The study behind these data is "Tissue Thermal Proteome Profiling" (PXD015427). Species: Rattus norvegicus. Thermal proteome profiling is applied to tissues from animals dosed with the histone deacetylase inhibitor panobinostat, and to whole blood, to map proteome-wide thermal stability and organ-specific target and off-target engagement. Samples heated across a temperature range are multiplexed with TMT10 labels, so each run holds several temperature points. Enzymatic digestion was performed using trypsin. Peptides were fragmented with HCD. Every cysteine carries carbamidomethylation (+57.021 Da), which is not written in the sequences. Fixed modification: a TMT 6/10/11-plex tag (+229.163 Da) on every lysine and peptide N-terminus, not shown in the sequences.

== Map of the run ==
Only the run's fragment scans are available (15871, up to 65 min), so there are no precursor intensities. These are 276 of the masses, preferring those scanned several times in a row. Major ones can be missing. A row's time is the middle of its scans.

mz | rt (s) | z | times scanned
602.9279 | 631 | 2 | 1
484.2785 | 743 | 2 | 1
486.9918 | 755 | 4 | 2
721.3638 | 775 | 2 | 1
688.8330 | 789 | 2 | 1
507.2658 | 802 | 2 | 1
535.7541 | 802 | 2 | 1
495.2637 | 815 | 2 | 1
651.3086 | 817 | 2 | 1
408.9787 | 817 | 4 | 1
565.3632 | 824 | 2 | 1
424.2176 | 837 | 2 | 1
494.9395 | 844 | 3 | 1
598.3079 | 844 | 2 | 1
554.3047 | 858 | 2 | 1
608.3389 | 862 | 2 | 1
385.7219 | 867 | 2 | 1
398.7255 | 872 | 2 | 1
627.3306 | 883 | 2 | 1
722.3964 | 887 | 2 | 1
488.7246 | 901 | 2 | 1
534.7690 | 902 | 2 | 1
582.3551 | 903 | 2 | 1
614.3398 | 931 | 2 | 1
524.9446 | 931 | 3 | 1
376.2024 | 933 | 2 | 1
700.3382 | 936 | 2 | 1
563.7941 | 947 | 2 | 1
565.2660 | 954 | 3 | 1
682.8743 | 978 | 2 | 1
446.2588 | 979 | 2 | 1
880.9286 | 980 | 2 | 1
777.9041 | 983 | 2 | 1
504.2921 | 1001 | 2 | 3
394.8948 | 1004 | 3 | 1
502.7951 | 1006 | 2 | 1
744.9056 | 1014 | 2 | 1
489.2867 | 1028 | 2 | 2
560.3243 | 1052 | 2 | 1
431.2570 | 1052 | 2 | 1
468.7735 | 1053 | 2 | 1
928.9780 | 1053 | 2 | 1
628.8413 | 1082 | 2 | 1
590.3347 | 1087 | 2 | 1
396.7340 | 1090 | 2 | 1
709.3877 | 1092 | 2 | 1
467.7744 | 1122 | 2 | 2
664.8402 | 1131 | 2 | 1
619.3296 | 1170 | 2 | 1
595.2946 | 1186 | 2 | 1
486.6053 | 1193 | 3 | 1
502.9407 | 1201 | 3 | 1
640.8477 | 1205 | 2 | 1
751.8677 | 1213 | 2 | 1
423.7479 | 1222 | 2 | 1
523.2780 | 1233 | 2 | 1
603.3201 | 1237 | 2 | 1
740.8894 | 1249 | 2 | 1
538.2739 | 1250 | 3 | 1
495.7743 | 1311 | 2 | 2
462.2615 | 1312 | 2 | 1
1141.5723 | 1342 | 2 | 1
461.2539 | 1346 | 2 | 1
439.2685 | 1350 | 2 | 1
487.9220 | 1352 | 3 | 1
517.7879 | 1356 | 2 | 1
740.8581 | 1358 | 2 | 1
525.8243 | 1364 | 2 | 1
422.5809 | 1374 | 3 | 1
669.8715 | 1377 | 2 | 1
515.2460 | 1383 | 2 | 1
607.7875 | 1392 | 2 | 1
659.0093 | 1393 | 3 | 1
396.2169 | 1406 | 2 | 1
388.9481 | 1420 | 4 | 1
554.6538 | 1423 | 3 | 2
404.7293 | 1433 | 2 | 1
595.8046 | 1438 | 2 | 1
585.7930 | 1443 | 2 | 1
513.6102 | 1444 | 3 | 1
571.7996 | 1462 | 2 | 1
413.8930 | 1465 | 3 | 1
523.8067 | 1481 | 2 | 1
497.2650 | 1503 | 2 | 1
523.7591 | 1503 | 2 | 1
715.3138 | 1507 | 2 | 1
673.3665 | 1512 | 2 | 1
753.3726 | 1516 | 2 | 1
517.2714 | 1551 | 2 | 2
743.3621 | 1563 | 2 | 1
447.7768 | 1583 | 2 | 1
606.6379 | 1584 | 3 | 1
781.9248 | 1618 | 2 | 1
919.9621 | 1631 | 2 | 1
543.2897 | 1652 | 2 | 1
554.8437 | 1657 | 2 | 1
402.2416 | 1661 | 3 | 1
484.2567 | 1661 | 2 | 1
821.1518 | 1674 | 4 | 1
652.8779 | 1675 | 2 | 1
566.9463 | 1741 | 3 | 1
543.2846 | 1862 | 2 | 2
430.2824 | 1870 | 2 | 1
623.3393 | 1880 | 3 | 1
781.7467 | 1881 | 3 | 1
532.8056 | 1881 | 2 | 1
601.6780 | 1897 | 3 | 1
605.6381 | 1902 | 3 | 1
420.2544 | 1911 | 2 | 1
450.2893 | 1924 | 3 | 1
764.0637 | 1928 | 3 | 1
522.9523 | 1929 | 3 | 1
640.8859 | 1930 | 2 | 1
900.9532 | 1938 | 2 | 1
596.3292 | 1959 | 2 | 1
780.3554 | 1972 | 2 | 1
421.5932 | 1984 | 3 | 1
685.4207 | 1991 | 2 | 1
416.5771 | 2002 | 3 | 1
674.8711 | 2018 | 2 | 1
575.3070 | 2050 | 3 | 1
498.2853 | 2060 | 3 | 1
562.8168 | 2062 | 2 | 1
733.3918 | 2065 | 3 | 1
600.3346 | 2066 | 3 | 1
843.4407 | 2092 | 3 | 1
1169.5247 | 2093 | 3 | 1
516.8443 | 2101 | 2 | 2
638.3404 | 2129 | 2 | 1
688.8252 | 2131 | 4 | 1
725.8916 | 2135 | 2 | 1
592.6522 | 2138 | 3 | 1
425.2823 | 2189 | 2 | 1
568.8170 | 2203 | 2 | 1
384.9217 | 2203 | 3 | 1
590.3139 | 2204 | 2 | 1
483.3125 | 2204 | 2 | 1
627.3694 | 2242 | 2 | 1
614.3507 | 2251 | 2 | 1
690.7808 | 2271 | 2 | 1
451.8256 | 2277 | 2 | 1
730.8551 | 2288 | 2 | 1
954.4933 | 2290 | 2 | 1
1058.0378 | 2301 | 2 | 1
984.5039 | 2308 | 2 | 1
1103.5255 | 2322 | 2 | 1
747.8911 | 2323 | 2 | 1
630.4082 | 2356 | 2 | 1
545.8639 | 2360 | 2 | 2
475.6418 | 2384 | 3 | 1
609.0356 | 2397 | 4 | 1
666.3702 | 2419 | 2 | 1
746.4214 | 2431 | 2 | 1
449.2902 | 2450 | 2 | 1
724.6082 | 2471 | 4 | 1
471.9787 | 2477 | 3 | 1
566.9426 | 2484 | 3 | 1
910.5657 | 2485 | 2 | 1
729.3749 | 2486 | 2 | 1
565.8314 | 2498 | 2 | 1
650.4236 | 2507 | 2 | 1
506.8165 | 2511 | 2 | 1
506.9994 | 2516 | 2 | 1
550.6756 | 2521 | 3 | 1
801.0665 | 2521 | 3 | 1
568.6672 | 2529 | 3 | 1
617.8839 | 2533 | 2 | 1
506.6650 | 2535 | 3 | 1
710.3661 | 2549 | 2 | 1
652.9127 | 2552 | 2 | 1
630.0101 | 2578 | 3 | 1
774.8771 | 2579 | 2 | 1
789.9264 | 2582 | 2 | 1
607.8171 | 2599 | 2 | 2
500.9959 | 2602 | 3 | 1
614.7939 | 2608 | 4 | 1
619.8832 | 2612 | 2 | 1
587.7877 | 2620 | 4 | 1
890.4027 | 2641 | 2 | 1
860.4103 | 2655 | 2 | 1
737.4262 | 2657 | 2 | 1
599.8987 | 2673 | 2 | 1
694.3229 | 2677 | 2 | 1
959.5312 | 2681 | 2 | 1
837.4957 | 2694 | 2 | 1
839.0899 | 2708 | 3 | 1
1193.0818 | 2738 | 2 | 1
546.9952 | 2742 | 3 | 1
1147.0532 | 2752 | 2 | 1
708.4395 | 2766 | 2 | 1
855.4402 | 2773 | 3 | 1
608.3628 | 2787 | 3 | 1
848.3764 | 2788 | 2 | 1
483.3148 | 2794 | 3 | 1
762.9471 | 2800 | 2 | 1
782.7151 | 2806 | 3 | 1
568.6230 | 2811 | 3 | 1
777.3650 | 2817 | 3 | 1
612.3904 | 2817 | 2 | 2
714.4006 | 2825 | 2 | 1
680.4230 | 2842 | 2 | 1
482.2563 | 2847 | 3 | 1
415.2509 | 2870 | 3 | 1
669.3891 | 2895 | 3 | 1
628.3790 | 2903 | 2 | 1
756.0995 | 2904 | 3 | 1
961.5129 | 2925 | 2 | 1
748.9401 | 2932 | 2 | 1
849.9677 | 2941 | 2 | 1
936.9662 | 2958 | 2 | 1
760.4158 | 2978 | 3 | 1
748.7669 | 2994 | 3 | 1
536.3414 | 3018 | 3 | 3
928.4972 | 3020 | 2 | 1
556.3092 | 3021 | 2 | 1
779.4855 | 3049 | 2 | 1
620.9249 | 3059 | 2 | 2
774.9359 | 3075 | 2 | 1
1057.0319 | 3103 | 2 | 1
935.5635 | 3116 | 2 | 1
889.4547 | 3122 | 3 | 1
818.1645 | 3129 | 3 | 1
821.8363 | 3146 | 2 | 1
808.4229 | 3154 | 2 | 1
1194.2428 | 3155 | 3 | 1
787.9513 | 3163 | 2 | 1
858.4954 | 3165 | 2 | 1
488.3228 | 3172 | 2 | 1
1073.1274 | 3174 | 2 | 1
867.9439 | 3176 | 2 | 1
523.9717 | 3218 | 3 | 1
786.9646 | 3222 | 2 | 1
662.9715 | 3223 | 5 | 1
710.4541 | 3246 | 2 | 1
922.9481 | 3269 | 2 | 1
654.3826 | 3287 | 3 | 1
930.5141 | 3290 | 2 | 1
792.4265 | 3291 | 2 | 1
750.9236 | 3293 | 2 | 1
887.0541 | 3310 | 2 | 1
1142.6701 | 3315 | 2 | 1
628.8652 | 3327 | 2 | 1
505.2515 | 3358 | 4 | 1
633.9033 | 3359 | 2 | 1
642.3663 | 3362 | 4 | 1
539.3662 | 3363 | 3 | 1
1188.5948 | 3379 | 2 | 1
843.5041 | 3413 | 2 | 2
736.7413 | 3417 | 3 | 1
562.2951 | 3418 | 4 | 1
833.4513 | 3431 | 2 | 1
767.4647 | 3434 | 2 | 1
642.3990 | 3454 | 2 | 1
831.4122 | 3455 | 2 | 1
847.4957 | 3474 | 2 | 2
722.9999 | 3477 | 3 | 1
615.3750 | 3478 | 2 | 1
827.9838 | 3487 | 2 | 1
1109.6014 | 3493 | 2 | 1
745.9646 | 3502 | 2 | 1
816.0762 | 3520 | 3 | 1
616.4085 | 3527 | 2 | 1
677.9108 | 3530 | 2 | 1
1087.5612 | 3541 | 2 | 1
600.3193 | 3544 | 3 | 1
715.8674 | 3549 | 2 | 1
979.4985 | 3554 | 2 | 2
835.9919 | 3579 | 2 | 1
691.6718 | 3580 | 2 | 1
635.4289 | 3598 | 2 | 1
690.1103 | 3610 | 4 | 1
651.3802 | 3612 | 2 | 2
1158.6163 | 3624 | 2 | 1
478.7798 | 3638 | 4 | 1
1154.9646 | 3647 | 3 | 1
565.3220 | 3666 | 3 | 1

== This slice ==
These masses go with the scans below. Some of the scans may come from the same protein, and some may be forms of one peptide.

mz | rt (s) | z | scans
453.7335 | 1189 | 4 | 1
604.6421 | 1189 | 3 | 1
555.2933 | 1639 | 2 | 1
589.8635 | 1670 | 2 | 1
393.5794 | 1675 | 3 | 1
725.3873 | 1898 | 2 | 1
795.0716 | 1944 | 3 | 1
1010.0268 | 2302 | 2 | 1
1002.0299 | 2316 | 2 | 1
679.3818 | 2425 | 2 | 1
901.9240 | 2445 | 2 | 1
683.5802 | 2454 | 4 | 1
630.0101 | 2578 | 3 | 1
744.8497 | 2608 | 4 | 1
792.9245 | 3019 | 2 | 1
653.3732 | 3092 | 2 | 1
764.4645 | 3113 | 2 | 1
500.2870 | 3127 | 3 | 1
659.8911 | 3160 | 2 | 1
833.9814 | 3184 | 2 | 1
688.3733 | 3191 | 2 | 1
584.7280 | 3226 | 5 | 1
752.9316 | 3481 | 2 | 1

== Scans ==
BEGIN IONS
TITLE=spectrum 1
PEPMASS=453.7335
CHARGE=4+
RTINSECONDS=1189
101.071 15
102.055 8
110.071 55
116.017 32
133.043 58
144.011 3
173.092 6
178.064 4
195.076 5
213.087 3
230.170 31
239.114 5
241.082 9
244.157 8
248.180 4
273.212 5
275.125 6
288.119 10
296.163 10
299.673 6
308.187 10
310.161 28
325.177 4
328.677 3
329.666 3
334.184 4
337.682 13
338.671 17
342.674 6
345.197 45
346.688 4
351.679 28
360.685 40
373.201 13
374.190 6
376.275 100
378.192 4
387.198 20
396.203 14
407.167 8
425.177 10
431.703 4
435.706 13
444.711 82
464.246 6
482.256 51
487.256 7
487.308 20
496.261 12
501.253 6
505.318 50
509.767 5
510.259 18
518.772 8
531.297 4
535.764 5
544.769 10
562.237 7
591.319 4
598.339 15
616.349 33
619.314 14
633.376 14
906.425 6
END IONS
Best match: DHHTADLCQQ[Deamidated]K (confidence 90%)
Protein: Protein-glutamine gamma-glutamyltransferase 2 (Tgm2, Q9WVJ6)
Ions assigned: 101.071 (imm(Q)) | 110.071 (imm(H)) | 133.043 (imm(C(cam))) | 173.092 (int. TA) | 230.170 (cleaved tag) | 239.114 (int. HT) | 275.125 (int. HH) | 288.119 (int. TAD) | 310.161 (b3²⁺) | 345.197 (b1) | 351.679 (b4-H2O²⁺) | 360.685 (b4²⁺) | 376.275 (y1) | 387.198 (b5-H2O²⁺) | 396.203 (b5²⁺) | 425.177 (int. HTAD) | 444.711 (b6-H2O²⁺) | 464.246 (b2-H2O) | 482.256 (b2) | 487.308 (y2-H2O) | 501.253 (b7-H2O²⁺) | 505.318 (y2) | 510.259 (b7²⁺) | 591.319 (a3) | 616.349 (y3-NH3) | 619.314 (b3) | 633.376 (y3) | 906.425 (b6)

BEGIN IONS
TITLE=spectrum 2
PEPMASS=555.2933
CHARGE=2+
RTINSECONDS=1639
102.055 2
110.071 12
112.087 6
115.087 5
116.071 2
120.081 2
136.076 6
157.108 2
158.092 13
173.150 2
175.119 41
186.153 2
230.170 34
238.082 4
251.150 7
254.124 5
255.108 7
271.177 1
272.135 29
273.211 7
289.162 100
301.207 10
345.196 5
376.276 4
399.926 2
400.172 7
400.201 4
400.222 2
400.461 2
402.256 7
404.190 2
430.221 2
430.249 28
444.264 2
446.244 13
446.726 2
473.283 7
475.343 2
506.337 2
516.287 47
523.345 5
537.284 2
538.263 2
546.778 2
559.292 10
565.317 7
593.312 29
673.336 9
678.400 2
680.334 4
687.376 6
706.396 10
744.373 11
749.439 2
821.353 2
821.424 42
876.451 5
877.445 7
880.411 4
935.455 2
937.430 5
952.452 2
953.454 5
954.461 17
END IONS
Best match: AEYLN[Deamidated]NR (confidence 99%)
Protein: Plasminogen (Plg, Q01177)
Ions assigned: 102.055 (imm(E)) | 112.087 (imm(R-NH3)) | 136.076 (imm(Y)) | 157.108 (y1-H2O) | 158.092 (y1-NH3) | 175.119 (y1) | 230.170 (cleaved tag) | 272.135 (y2-NH3) | 273.211 (a1) | 289.162 (y2) | 301.207 (b1) | 402.256 (a2) | 404.190 (y3) | 430.249 (b2) | 546.778 (precursor-NH3²⁺) | 565.317 (a3) | 593.312 (b3) | 678.400 (a4) | 680.334 (y5) | 706.396 (b4) | 821.424 (b5)

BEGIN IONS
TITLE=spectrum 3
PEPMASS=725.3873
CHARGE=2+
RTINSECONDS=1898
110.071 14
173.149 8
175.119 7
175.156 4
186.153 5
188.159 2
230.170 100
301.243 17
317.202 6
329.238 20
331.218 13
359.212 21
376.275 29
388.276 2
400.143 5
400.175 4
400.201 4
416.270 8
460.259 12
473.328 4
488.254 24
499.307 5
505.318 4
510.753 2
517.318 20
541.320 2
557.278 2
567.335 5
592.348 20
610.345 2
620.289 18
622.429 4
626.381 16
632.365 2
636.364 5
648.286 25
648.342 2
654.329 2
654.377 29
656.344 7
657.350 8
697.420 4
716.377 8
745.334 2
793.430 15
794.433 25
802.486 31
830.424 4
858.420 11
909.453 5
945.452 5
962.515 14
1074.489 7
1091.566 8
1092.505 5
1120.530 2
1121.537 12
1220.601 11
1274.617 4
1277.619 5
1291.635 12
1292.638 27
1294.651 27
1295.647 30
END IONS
Best match: EECPLSEK (confidence 99%)
Protein: Protein kintoun (Dnaaf2, Q5FVL7)
Ions assigned: 230.170 (cleaved tag) | 331.218 (a1) | 359.212 (b1) | 376.275 (y1) | 460.259 (a2) | 488.254 (b2) | 505.318 (y2) | 592.348 (y3) | 620.289 (a3) | 648.286 (b3) | 716.377 (precursor-H2O²⁺) | 745.334 (b4) | 802.486 (y5) | 830.424 (a5) | 858.420 (b5) | 945.452 (b6) | 962.515 (y6) | 1074.489 (b7) | 1091.566 (y7)

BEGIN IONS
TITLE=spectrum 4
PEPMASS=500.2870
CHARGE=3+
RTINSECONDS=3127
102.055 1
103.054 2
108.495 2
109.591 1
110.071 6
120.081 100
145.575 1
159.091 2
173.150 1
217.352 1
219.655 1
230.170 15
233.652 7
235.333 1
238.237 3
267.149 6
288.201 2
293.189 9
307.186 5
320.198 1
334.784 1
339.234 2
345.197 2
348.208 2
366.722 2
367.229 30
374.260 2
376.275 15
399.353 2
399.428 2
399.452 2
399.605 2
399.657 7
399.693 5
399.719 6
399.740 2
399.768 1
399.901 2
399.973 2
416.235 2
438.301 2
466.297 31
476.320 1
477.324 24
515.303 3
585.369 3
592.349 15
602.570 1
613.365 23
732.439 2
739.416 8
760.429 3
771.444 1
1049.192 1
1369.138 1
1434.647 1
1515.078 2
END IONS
Best match: HVFFFDTK (confidence 99%)
Protein: Probable U3 small nucleolar RNA-associated protein 11 (Utp11, Q8R5K5)
Ions assigned: 110.071 (imm(H)) | 120.081 (imm(F)) | 230.170 (cleaved tag) | 233.652 (b2²⁺) | 307.186 (b3²⁺) | 339.234 (a1) | 367.229 (b1) | 376.275 (y1) | 438.301 (a2) | 466.297 (b2) | 477.324 (y2) | 585.369 (a3) | 592.349 (y3) | 613.365 (b3) | 732.439 (a4) | 739.416 (y4) | 760.429 (b4)

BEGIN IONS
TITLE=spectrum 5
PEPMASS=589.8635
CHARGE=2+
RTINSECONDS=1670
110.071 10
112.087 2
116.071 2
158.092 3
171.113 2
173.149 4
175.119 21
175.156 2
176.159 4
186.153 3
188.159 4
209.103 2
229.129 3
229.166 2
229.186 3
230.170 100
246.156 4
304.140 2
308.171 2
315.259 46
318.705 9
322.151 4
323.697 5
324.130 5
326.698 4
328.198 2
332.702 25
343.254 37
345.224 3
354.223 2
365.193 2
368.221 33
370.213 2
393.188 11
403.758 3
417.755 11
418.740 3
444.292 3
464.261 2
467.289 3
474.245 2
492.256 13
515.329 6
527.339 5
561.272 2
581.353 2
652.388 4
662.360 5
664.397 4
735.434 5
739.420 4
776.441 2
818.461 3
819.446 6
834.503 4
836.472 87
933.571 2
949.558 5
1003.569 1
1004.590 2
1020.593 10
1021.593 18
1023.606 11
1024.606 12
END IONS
Best match: IPSHAVVAR (confidence 99%)
Protein: Serotransferrin (Tf, P12346)
Ions assigned: 110.071 (imm(H)) | 112.087 (imm(R-NH3)) | 158.092 (y1-NH3) | 171.113 (int. AV) | 175.119 (y1) | 209.103 (int. HA) | 229.129 (y2-NH3) | 230.170 (cleaved tag) | 246.156 (y2) | 304.140 (int. PSH-H2O) | 308.171 (int. HAV) | 315.259 (a1) | 322.151 (int. PSH) | 323.697 (b4-H2O²⁺) | 326.698 (y6²⁺) | 328.198 (y3-NH3) | 332.702 (b4²⁺) | 343.254 (b1) | 345.224 (y3) | 368.221 (b5²⁺) | 370.213 (y7²⁺) | 393.188 (int. PSHA) | 417.755 (b6²⁺) | 418.740 (y8²⁺) | 444.292 (y4) | 467.289 (b7²⁺) | 492.256 (int. PSHAV) | 515.329 (y5) | 527.339 (b3) | 581.353 (precursor-NH3²⁺) | 652.388 (y6) | 664.397 (b4) | 735.434 (b5) | 739.420 (y7) | 818.461 (y8-H2O) | 819.446 (y8-NH3) | 834.503 (b6) | 836.472 (y8) | 933.571 (b7)

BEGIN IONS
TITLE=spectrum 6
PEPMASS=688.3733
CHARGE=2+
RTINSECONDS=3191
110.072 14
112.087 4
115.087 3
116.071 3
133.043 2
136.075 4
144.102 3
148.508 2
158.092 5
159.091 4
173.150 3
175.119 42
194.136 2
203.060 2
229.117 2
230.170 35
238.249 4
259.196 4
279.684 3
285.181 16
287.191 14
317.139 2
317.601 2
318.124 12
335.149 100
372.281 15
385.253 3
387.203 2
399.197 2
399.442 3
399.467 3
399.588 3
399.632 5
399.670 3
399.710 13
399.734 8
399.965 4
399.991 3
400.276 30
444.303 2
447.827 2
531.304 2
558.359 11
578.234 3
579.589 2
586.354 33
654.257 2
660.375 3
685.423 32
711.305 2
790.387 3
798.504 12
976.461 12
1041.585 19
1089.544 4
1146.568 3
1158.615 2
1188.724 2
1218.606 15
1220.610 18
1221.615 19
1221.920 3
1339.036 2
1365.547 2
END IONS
Best match: GLWVLQDCR (confidence 99%)
Protein: WD repeat domain 4 (Wdr4, D4A0Q3)
Ions assigned: 112.087 (imm(R-NH3)) | 133.043 (imm(C(cam))) | 158.092 (y1-NH3) | 159.091 (imm(W)) | 175.119 (y1) | 230.170 (cleaved tag) | 259.196 (a1) | 287.191 (b1) | 317.139 (y2-H2O) | 318.124 (y2-NH3) | 335.149 (y2) | 372.281 (a2) | 400.276 (b2) | 558.359 (a3) | 578.234 (y4) | 586.354 (b3) | 685.423 (b4) | 790.387 (y6) | 798.504 (b5) | 976.461 (y7) | 1041.585 (b7) | 1089.544 (y8)

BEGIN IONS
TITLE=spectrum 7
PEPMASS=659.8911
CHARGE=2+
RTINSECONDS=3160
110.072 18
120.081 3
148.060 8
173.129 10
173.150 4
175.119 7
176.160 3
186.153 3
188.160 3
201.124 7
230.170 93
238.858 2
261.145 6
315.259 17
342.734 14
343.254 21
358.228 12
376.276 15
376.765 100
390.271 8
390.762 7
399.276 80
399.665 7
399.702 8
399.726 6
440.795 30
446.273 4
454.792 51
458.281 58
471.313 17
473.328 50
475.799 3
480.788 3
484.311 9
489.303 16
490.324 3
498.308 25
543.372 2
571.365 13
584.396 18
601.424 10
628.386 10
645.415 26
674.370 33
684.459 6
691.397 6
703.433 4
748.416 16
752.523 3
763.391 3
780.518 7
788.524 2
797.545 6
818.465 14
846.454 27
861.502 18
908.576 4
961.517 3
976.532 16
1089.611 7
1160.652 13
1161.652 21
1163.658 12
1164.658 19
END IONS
Best match: LDLGW[Dioxidation]PK (confidence 90%)
Protein: NHL repeat-containing protein 3 (Nhlrc3, A6JV97)
Ions assigned: 230.170 (cleaved tag) | 315.259 (a1) | 343.254 (b1) | 376.276 (y1) | 458.281 (b2) | 473.328 (y2) | 543.372 (a3) | 571.365 (b3) | 628.386 (b4) | 674.370 (y3-NH3) | 691.397 (y3) | 748.416 (y4) | 818.465 (a5) | 846.454 (b5) | 861.502 (y5) | 976.532 (y6)

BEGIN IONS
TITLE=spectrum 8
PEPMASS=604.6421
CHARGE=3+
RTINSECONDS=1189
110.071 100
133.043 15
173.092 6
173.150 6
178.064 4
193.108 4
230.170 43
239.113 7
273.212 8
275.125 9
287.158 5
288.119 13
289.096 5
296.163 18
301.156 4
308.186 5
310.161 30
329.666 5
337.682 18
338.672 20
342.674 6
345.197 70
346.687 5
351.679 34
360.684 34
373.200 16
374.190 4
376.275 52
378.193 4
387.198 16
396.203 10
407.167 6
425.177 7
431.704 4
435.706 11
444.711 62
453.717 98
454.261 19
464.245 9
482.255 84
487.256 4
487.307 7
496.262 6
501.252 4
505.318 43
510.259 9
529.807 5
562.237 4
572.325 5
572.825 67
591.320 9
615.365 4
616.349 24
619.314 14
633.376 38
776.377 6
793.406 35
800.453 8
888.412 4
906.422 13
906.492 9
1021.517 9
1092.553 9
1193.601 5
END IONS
Same neutral mass as scan 1, in a different charge state and at about the same time. Shared peaks include scan 1's b3²⁺, b4²⁺, b5²⁺, b6, b7²⁺, y1, y2 and y3.
Best match: DHHTADLCQQ[Deamidated]K (confidence 99%)
Protein: Protein-glutamine gamma-glutamyltransferase 2 (Tgm2, Q9WVJ6)
Ions assigned: 110.071 (imm(H)) | 133.043 (imm(C(cam))) | 173.092 (int. TA) | 230.170 (cleaved tag) | 239.113 (int. HT) | 275.125 (int. HH) | 288.119 (int. TAD) | 289.096 (int. CQ) | 301.156 (b3-H2O²⁺) | 310.161 (b3²⁺) | 345.197 (b1) | 351.679 (b4-H2O²⁺) | 360.684 (b4²⁺) | 376.275 (y1) | 387.198 (b5-H2O²⁺) | 396.203 (b5²⁺) | 425.177 (int. HTAD) | 444.711 (b6-H2O²⁺) | 453.717 (b6²⁺) | 454.261 (a2) | 464.245 (b2-H2O) | 482.255 (b2) | 487.307 (y2-H2O) | 501.252 (b7-H2O²⁺) | 505.318 (y2) | 510.259 (b7²⁺) | 591.320 (a3) | 615.365 (y3-H2O) | 616.349 (y3-NH3) | 619.314 (b3) | 633.376 (y3) | 776.377 (y4-NH3) | 793.406 (y4) | 888.412 (b6-H2O) | 906.422 (b6) | 906.492 (y5) | 1021.517 (y6) | 1092.553 (y7) | 1193.601 (y8)

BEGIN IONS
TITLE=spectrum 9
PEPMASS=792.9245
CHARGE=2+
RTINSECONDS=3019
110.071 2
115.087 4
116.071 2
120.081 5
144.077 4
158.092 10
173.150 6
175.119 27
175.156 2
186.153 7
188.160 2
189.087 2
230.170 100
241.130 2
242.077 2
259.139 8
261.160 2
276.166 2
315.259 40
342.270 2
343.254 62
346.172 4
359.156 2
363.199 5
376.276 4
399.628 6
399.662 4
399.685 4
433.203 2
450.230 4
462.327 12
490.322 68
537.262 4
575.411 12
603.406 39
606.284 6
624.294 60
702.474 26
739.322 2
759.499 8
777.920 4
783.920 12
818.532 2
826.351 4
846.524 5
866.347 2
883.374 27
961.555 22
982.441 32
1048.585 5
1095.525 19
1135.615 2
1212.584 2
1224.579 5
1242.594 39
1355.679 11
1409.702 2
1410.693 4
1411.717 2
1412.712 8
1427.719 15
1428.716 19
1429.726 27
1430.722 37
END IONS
Best match: LFIVGSN[Deamidated]SSSSTR (confidence 99%)
Protein: Glutamate--cysteine ligase regulatory subunit (Gclm, P48508)
Ions assigned: 120.081 (imm(F)) | 158.092 (y1-NH3) | 175.119 (y1) | 189.087 (int. ST) | 230.170 (cleaved tag) | 259.139 (y2-NH3) | 261.160 (int. FI) | 276.166 (y2) | 315.259 (a1) | 343.254 (b1) | 346.172 (y3-NH3) | 359.156 (int. VGSN[Deamidated]) | 363.199 (y3) | 433.203 (y4-NH3) | 450.230 (y4) | 462.327 (a2) | 490.322 (b2) | 537.262 (y5) | 575.411 (a3) | 603.406 (b3) | 606.284 (y6-H2O) | 624.294 (y6) | 702.474 (b4) | 739.322 (y7) | 759.499 (b5) | 783.920 (precursor-H2O²⁺) | 818.532 (a6) | 826.351 (y8) | 846.524 (b6) | 866.347 (y9-NH3) | 883.374 (y9) | 961.555 (b7) | 982.441 (y10) | 1048.585 (b8) | 1095.525 (y11) | 1135.615 (b9) | 1224.579 (y12-H2O) | 1242.594 (y12)

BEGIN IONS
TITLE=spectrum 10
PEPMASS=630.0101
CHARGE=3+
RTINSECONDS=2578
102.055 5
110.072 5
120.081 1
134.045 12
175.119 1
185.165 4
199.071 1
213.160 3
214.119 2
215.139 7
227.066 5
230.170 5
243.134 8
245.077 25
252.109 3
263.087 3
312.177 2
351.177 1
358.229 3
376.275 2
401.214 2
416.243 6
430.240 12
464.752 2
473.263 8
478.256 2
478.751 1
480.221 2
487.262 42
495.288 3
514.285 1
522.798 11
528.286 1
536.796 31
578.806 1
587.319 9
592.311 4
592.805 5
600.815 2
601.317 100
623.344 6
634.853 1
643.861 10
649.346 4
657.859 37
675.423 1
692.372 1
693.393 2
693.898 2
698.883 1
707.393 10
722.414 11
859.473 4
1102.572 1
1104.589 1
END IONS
Best match: QHQVHNVEIVVLED (confidence 99%)
Protein: Glucocorticoid modulatory element-binding protein 1 (Gmeb1, Q9QUZ8)
Ions assigned: 102.055 (imm(E)) | 110.072 (imm(H)) | 134.045 (y1) | 185.165 (int. IV-CO) | 213.160 (int. IV) | 214.119 (int. NV) | 215.139 (int. EI-CO) | 230.170 (cleaved tag) | 243.134 (int. EI) | 245.077 (y2-H2O) | 252.109 (int. HN) | 263.087 (y2) | 312.177 (b3²⁺) | 351.177 (int. VHN) | 358.229 (b1) | 430.240 (b5²⁺) | 478.256 (b2-NH3) | 478.751 (b6-NH3²⁺) | 480.221 (int. HNVE) | 487.262 (b6²⁺) | 495.288 (b2) | 528.286 (b7-NH3²⁺) | 536.796 (b7²⁺) | 592.311 (b8-H2O²⁺) | 592.805 (b8-NH3²⁺) | 601.317 (b8²⁺) | 623.344 (b3) | 649.346 (b9-NH3²⁺) | 657.859 (b9²⁺) | 698.883 (b10-NH3²⁺) | 707.393 (b10²⁺) | 722.414 (b4) | 859.473 (b5)

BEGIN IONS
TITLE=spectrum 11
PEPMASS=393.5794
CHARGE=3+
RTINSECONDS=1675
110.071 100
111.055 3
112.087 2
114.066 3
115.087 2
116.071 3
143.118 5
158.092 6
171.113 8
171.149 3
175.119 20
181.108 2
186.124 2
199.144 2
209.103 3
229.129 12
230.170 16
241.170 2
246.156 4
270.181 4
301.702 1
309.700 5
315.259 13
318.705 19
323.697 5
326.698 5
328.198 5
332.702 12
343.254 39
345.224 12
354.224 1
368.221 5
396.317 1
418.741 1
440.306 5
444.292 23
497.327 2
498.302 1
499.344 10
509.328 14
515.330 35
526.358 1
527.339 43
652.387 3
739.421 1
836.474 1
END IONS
Same neutral mass as scan 5, in a different charge state and at about the same time. Shared peaks include that scan's y3, y4, y5, y6, y6²⁺, y7, y8 and y8²⁺.
Best match: IPSHAVVAR (confidence 99%)
Protein: Serotransferrin (Tf, P12346)
Ions assigned: 110.071 (imm(H)) | 112.087 (imm(R-NH3)) | 143.118 (int. AV-CO) | 158.092 (y1-NH3) | 171.113 (int. AV) | 171.149 (int. VV-CO) | 175.119 (y1) | 181.108 (int. HA-CO) | 199.144 (int. VV) | 209.103 (int. HA) | 229.129 (y2-NH3) | 230.170 (cleaved tag) | 246.156 (y2) | 270.181 (int. AVV) | 315.259 (a1) | 323.697 (b4-H2O²⁺) | 326.698 (y6²⁺) | 328.198 (y3-NH3) | 332.702 (b4²⁺) | 343.254 (b1) | 345.224 (y3) | 368.221 (b5²⁺) | 418.741 (y8²⁺) | 440.306 (b2) | 444.292 (y4) | 498.302 (y5-NH3) | 499.344 (a3) | 509.328 (b3-H2O) | 515.330 (y5) | 527.339 (b3) | 652.387 (y6) | 739.421 (y7) | 836.474 (y8)

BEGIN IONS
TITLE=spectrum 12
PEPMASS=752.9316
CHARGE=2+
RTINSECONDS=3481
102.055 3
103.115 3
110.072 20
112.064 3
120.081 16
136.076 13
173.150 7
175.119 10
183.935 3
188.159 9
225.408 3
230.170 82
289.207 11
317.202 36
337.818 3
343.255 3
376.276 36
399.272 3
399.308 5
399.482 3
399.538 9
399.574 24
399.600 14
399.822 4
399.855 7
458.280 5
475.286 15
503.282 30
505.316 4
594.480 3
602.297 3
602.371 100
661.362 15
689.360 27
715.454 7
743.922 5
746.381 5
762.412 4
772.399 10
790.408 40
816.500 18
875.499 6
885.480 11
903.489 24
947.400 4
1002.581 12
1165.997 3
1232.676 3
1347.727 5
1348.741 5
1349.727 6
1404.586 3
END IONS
Best match: SWWTLPEK (confidence 99%)
Protein: Epithelial membrane protein 3 (Emp3, Q9QYW5)
Ions assigned: 102.055 (imm(E)) | 230.170 (cleaved tag) | 289.207 (a1) | 317.202 (b1) | 376.276 (y1) | 475.286 (a2) | 503.282 (b2) | 505.316 (y2) | 602.371 (y3) | 661.362 (a3) | 689.360 (b3) | 715.454 (y4) | 743.922 (precursor-H2O²⁺) | 762.412 (a4) | 772.399 (b4-H2O) | 790.408 (b4) | 816.500 (y5) | 875.499 (a5) | 885.480 (b5-H2O) | 903.489 (b5) | 1002.581 (y6)

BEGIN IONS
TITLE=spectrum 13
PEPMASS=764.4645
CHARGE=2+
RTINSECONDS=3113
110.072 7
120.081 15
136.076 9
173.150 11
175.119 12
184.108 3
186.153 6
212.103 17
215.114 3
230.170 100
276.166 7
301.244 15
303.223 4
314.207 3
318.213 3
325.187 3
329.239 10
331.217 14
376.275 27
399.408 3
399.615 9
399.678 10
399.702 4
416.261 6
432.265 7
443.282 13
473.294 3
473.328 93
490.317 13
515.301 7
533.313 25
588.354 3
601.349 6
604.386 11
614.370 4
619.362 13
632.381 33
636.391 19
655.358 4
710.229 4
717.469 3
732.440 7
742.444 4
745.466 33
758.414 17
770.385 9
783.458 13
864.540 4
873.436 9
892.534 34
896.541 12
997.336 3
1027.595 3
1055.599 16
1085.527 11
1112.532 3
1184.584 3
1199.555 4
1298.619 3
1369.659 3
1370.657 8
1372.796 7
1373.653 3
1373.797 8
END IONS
Best match: TTTVIFYPK (confidence 99%)
Protein: Putative glutathione-specific gamma-glutamylcyclotransferase 2 (Chac2, Q641Z5)
Ions assigned: 120.081 (imm(F)) | 136.076 (imm(Y)) | 230.170 (cleaved tag) | 303.223 (a1) | 314.207 (int. TVI) | 331.217 (b1) | 376.275 (y1) | 432.265 (b2) | 473.328 (y2) | 515.301 (b3-H2O) | 533.313 (b3) | 604.386 (a4) | 614.370 (b4-H2O) | 619.362 (y3-NH3) | 632.381 (b4) | 636.391 (y3) | 717.469 (a5) | 745.466 (b5) | 783.458 (y4) | 864.540 (a6) | 892.534 (b6) | 896.541 (y5) | 1027.595 (a7) | 1055.599 (b7)
Further peaks fit a co-eluting peptide: VNPDDVGGEALGR [z=2] - 175.119 (y1) | 416.261 (y4) | 443.282 (b2) | 655.358 (b4) | 758.414 (y8) | 770.385 (b5) | 873.436 (y9) | 1085.527 (y11)

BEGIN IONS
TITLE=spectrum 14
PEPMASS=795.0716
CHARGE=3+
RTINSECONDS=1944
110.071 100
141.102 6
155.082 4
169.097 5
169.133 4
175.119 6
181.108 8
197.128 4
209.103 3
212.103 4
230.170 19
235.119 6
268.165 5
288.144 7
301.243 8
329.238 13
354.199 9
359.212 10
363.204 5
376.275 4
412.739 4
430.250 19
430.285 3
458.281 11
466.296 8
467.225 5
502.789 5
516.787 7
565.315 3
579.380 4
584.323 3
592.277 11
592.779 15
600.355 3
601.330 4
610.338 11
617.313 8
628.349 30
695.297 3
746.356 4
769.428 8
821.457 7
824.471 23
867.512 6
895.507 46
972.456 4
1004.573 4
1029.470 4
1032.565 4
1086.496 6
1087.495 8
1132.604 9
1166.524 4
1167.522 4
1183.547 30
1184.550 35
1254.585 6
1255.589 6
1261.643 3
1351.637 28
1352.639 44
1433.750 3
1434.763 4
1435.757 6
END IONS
Best match: EAPTPVAHPAPGGPEEQWQR (confidence 99%)
Protein: Zinc finger protein 512B (Zfp512b, A0A8I6AJD9)
Ions assigned: 110.071 (imm(H)) | 141.102 (int. AP-CO) | 155.082 (int. PG) | 169.097 (int. AP) | 169.133 (int. PV-CO) | 175.119 (y1) | 181.108 (int. AH-CO) | 197.128 (int. PV) | 209.103 (int. AH) | 212.103 (int. PGG) | 230.170 (cleaved tag) | 235.119 (int. HP) | 268.165 (int. PVA) | 359.212 (b1) | 430.250 (b2) | 516.787 (b8²⁺) | 565.315 (b9²⁺) | 592.277 (y10²⁺) | 592.779 (y10²⁺ M+1) | 600.355 (a4) | 610.338 (b4-H2O) | 617.313 (y4) | 628.349 (b4) | 746.356 (y5) | 824.471 (b6) | 867.512 (a7) | 895.507 (b7) | 972.456 (y7) | 1004.573 (a8) | 1029.470 (y8) | 1032.565 (b8) | 1086.496 (y9) | 1087.495 (y9 M+1) | 1166.524 (y10-NH3) | 1167.522 (y10-NH3 M+1) | 1183.547 (y10) | 1184.550 (y10 M+1) | 1254.585 (y11) | 1255.589 (y11 M+1) | 1351.637 (y12) | 1352.639 (y12 M+1)

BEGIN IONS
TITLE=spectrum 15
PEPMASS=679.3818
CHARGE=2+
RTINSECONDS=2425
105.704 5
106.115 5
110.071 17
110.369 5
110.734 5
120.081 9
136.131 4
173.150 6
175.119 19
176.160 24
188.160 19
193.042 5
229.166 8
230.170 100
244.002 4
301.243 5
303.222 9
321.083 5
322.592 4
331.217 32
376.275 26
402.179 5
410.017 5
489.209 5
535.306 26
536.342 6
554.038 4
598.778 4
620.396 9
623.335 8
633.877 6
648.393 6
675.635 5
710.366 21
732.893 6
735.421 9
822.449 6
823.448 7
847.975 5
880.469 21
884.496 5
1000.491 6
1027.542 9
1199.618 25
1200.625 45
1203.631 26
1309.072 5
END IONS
Best match: TFGLSSCK (confidence 99%)
Protein: Calmodulin-regulated spectrin-associated protein 1 (Camsap1, D3Z8E6)
Ions assigned: 120.081 (imm(F)) | 230.170 (cleaved tag) | 303.222 (a1) | 331.217 (b1) | 376.275 (y1) | 535.306 (b3) | 620.396 (a4) | 623.335 (y3) | 648.393 (b4) | 710.366 (y4) | 735.421 (b5) | 822.449 (b6) | 823.448 (y5) | 880.469 (y6) | 1027.542 (y7)

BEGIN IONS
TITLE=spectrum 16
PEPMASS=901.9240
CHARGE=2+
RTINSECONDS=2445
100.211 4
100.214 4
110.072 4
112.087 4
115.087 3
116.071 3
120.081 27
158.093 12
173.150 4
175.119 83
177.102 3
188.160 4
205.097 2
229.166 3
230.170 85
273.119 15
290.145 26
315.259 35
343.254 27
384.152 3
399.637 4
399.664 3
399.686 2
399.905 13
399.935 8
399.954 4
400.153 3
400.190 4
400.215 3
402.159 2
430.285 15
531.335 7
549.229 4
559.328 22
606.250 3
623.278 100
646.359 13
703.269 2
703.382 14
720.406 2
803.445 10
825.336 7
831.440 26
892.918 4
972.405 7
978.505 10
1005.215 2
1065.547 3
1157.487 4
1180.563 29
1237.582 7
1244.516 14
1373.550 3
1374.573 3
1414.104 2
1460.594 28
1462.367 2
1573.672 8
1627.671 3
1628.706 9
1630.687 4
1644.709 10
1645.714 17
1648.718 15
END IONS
Best match: ISESGQFSDGFEDR (confidence 99%)
Protein: Transmembrane protein 163 (Tmem163, A9CMA6)
Ions assigned: 112.087 (imm(R-NH3)) | 120.081 (imm(F)) | 158.093 (y1-NH3) | 175.119 (y1) | 177.102 (int. GF-CO) | 205.097 (int. GF) | 230.170 (cleaved tag) | 273.119 (y2-NH3) | 290.145 (y2) | 315.259 (a1) | 343.254 (b1) | 402.159 (y3-NH3) | 430.285 (b2) | 531.335 (a3) | 549.229 (y4-NH3) | 559.328 (b3) | 606.250 (y5-NH3) | 623.278 (y5) | 646.359 (b4) | 703.382 (b5) | 803.445 (a6) | 825.336 (y7) | 831.440 (b6) | 892.918 (precursor-H2O²⁺) | 972.405 (y8) | 978.505 (b7) | 1065.547 (b8) | 1157.487 (y10) | 1180.563 (b9) | 1237.582 (b10) | 1244.516 (y11) | 1373.550 (y12) | 1460.594 (y13)

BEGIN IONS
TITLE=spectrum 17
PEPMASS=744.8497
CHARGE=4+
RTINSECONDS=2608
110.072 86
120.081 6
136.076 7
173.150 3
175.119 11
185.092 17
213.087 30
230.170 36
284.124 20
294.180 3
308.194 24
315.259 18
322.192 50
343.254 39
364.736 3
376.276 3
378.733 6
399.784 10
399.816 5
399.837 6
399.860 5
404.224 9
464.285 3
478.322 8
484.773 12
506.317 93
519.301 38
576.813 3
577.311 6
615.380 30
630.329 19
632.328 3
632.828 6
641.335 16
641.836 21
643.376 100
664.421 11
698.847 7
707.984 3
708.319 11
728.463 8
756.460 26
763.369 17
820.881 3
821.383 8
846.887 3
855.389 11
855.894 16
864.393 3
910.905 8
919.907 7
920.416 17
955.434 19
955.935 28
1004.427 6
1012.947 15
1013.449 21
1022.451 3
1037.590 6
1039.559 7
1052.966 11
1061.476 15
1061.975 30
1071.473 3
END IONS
Best match: no peptide assigned

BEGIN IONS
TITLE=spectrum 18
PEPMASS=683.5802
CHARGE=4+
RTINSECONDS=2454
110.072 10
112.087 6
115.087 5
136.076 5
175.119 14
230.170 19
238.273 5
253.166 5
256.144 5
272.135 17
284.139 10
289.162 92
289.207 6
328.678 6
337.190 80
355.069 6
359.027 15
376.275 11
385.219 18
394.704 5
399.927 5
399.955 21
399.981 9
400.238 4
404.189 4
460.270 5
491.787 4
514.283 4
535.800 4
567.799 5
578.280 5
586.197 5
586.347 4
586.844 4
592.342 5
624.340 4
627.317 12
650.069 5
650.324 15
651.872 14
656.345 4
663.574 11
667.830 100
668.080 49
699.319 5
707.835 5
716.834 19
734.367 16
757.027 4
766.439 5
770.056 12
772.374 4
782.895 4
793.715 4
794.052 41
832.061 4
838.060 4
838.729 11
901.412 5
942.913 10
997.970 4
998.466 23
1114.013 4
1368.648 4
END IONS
Best match: SM[Oxidation]NLRPEEDDVPWEDLRDNR (confidence 90%)
Protein: N-alpha-acetyltransferase 25, NatB auxiliary subunit (Naa25, Q6QI44)
Ions assigned: 112.087 (imm(R-NH3)) | 175.119 (y1) | 230.170 (cleaved tag) | 272.135 (y2-NH3) | 289.162 (y2) | 289.207 (a1) | 328.678 (y5-NH3²⁺) | 337.190 (y5²⁺) | 385.219 (int. DLR) | 394.704 (y6²⁺) | 400.238 (b2-CH4SO) | 404.189 (y3) | 514.283 (b3-CH4SO) | 578.280 (b3) | 586.197 (int. PEEDD) | 650.324 (y10²⁺) | 656.345 (y5-NH3) | 699.319 (y11-NH3²⁺) | 707.835 (y11²⁺) | 716.834 (b10²⁺) | 942.913 (y15²⁺)

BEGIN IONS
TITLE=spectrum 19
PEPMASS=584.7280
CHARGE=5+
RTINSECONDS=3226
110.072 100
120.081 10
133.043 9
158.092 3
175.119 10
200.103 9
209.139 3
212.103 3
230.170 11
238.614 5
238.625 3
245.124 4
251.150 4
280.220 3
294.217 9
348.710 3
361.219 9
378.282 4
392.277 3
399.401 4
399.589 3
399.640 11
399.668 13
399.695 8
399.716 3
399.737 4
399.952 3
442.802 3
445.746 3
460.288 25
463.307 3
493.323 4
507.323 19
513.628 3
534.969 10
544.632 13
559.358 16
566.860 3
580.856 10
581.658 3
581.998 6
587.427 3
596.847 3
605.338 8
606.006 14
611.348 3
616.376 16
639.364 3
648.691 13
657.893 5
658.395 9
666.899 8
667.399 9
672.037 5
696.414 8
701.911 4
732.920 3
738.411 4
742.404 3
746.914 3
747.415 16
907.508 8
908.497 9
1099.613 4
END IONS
Best match: KPVTEFATCHLAQAPNHVVVSR (confidence 99%)
Protein: Serotransferrin (Tf, P12346)
Ions assigned: 110.072 (imm(H)) | 120.081 (imm(F)) | 133.043 (imm(C(cam))) | 158.092 (y1-NH3) | 175.119 (y1) | 200.103 (int. AQ) | 212.103 (int. PN) | 230.170 (cleaved tag) | 245.124 (y2-NH3) | 251.150 (int. HL) | 294.217 (b1²⁺) | 348.710 (y6²⁺) | 361.219 (y3) | 392.277 (b3²⁺) | 442.802 (b4²⁺) | 445.746 (y8-NH3²⁺) | 460.288 (y4) | 507.323 (b5²⁺) | 559.358 (y5) | 580.856 (b6²⁺) | 581.658 (b11³⁺) | 581.998 (b11³⁺ M+1) | 587.427 (b1) | 605.338 (b12³⁺) | 616.376 (b7²⁺) | 657.893 (b8-H2O²⁺) | 666.899 (b8²⁺) | 667.399 (b8²⁺ M+1) | 696.414 (y6) | 746.914 (b9²⁺) | 907.508 (y8)

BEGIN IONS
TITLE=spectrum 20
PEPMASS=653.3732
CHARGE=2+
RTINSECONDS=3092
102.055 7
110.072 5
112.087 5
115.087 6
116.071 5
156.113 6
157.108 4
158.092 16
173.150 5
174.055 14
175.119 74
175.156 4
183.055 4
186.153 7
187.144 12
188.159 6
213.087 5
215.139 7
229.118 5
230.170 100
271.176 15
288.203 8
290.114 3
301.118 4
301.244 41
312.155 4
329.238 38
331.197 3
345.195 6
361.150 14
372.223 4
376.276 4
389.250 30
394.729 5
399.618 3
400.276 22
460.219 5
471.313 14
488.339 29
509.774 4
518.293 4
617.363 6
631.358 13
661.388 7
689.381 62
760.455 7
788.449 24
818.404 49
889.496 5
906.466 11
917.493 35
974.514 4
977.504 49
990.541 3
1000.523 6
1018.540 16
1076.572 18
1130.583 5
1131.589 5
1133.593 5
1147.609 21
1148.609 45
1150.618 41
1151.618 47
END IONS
Best match: VAAW[Dioxidation]VETLR (confidence 90%)
Protein: CDKN2A-interacting protein (Cdkn2aip, Q5U2X0)
Ions assigned: 102.055 (imm(E)) | 112.087 (imm(R-NH3)) | 157.108 (y1-H2O) | 158.092 (y1-NH3) | 175.119 (y1) | 187.144 (int. TL-CO) | 215.139 (int. TL) | 229.118 (int. VE) | 230.170 (cleaved tag) | 271.176 (y2-NH3) | 288.203 (y2) | 290.114 (int. AW[Dioxidation]) | 301.244 (a1) | 329.238 (b1) | 361.150 (int. AAW[Dioxidation]) | 372.223 (y3-NH3) | 389.250 (y3) | 400.276 (b2) | 460.219 (int. AAW[Dioxidation]V) | 471.313 (b3) | 518.293 (y4) | 617.363 (y5) | 661.388 (a4) | 689.381 (b4) | 760.455 (a5) | 788.449 (b5) | 818.404 (y6-NH3) | 889.496 (a6) | 906.466 (y7) | 917.493 (b6) | 977.504 (y8) | 990.541 (a7) | 1000.523 (b7-H2O) | 1018.540 (b7)

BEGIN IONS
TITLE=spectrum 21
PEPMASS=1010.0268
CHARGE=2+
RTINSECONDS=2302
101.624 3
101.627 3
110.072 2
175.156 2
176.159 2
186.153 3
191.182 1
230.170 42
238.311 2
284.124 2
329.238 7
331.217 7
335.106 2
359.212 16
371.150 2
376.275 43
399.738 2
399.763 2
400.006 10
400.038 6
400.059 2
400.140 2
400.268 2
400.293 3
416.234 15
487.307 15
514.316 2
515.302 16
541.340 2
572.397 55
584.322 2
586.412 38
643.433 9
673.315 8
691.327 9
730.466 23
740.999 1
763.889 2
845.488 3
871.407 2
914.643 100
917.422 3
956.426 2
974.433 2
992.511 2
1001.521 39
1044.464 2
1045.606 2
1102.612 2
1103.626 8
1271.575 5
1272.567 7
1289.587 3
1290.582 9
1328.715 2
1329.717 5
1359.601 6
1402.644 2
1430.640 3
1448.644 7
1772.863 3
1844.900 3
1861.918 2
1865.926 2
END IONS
Best match: EGVCP[Oxidation]EGSIDSAPVK (confidence 45%)
Protein: Serotransferrin (Tf, P12346), if the peptide is right
Ions assigned: 230.170 (cleaved tag) | 331.217 (a1) | 359.212 (b1) | 376.275 (y1) | 416.234 (b2) | 487.307 (a3) | 515.302 (b3) | 572.397 (y3) | 643.433 (y4) | 730.466 (y5) | 845.488 (y6) | 917.422 (b6) | 956.426 (b7-H2O) | 1001.521 (precursor-NH3²⁺) | 1045.606 (y8) | 1271.575 (b10-H2O) | 1289.587 (b10)

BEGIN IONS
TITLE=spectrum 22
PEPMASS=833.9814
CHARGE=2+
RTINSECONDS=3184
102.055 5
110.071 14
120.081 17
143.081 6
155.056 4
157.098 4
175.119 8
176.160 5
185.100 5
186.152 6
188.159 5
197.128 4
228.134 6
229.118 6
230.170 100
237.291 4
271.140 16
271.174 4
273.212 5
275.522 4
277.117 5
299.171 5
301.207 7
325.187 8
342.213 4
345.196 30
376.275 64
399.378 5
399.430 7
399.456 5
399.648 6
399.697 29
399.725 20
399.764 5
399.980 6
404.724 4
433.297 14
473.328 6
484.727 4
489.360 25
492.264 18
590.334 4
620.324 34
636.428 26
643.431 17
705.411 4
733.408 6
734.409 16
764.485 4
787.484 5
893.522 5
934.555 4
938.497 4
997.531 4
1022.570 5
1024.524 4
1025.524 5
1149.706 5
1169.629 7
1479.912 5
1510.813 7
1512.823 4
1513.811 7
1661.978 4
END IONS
Best match: DFQLFGSPLGK (confidence 99%)
Protein: Serotransferrin (Tf, P12346)
Ions assigned: 120.081 (imm(F)) | 230.170 (cleaved tag) | 345.196 (b1) | 376.275 (y1) | 433.297 (y2) | 492.264 (b2) | 620.324 (b3) | 643.431 (y4) | 705.411 (a4) | 733.408 (b4) | 787.484 (y6) | 934.555 (y7) | 1024.524 (b7) | 1025.524 (b7 M+1)

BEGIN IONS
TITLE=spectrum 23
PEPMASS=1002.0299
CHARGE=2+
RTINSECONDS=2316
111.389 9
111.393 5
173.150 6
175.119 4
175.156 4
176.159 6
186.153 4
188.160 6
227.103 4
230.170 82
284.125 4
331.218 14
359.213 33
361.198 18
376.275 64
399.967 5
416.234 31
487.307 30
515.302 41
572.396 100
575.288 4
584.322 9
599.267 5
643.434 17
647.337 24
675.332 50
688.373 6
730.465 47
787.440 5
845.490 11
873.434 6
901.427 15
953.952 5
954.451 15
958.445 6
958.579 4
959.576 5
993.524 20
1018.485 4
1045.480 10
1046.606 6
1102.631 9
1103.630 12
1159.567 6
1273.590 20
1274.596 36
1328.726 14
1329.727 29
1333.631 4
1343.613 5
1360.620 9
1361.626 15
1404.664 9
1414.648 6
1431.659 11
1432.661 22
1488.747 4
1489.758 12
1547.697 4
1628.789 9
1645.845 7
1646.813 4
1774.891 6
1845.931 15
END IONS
Best match: EGVCPEGSIDSAPVK (confidence 99%)
Protein: Serotransferrin (Tf, P12346)
Ions assigned: 227.103 (int. PE) | 230.170 (cleaved tag) | 284.125 (int. PEG) | 331.218 (a1) | 359.213 (b1) | 376.275 (y1) | 416.234 (b2) | 487.307 (a3) | 515.302 (b3) | 572.396 (y3) | 599.267 (int. PEGSID) | 643.434 (y4) | 647.337 (a4) | 675.332 (b4) | 730.465 (y5) | 845.490 (y6) | 873.434 (a6) | 901.427 (b6) | 958.445 (b7) | 958.579 (y7) | 993.524 (precursor-NH3²⁺) | 1045.480 (b8) | 1102.631 (y9) | 1103.630 (y9 M+1) | 1273.590 (b10) | 1328.726 (y11) | 1360.620 (b11) | 1431.659 (b12) | 1488.747 (y12)

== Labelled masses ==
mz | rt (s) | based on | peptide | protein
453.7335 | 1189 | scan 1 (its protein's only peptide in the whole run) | DHHTADLCQQ[Deamidated]K | Tgm2 (rests on one peptide)
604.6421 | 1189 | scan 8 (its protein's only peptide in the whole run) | DHHTADLCQQ[Deamidated]K | Tgm2 (rests on one peptide)
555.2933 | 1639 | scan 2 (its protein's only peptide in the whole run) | AEYLN[Deamidated]NR | Plg (rests on one peptide)
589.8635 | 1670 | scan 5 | IPSHAVVAR | Tf
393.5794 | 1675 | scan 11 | IPSHAVVAR | Tf
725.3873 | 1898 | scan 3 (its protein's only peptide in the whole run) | EECPLSEK | Dnaaf2 (rests on one peptide)
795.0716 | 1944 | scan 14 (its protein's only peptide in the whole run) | EAPTPVAHPAPGGPEEQWQR | Zfp512b (rests on one peptide)
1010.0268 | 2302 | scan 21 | EGVCP[Oxidation]EGSIDSAPVK (only a guess) | Tf, if the peptide is right
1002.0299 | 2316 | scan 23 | EGVCPEGSIDSAPVK | Tf
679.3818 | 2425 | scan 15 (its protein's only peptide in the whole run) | TFGLSSCK | Camsap1 (rests on one peptide)
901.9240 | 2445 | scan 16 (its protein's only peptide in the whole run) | ISESGQFSDGFEDR | Tmem163 (rests on one peptide)
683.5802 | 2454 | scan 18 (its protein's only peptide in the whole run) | SM[Oxidation]NLRPEEDDVPWEDLRDNR | Naa25 (rests on one peptide)
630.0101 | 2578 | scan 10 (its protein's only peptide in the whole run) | QHQVHNVEIVVLED | Gmeb1 (rests on one peptide)
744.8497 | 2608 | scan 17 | unknown | -
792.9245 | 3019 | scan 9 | LFIVGSN[Deamidated]SSSSTR | Gclm
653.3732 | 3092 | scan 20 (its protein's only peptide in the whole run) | VAAW[Dioxidation]VETLR | Cdkn2aip (rests on one peptide)
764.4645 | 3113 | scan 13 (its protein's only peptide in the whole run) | TTTVIFYPK | Chac2 (rests on one peptide)
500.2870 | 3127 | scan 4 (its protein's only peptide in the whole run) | HVFFFDTK | Utp11 (rests on one peptide)
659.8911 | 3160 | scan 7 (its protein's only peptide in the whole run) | LDLGW[Dioxidation]PK | Nhlrc3 (rests on one peptide)
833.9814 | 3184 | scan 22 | DFQLFGSPLGK | Tf
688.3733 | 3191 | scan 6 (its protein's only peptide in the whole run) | GLWVLQDCR | Wdr4 (rests on one peptide)
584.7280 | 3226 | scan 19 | KPVTEFATCHLAQAPNHVVVSR | Tf
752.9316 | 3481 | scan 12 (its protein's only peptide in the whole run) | SWWTLPEK | Emp3 (rests on one peptide)

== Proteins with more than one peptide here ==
- Scans 5, 11, 19, 22 and 23: 4 peptides of Serotransferrin (Tf, P12346). These scans cover residues 265-273, 300-310, 347-361 and 588-609 of its 698 residues. Scan 21 may belong here too.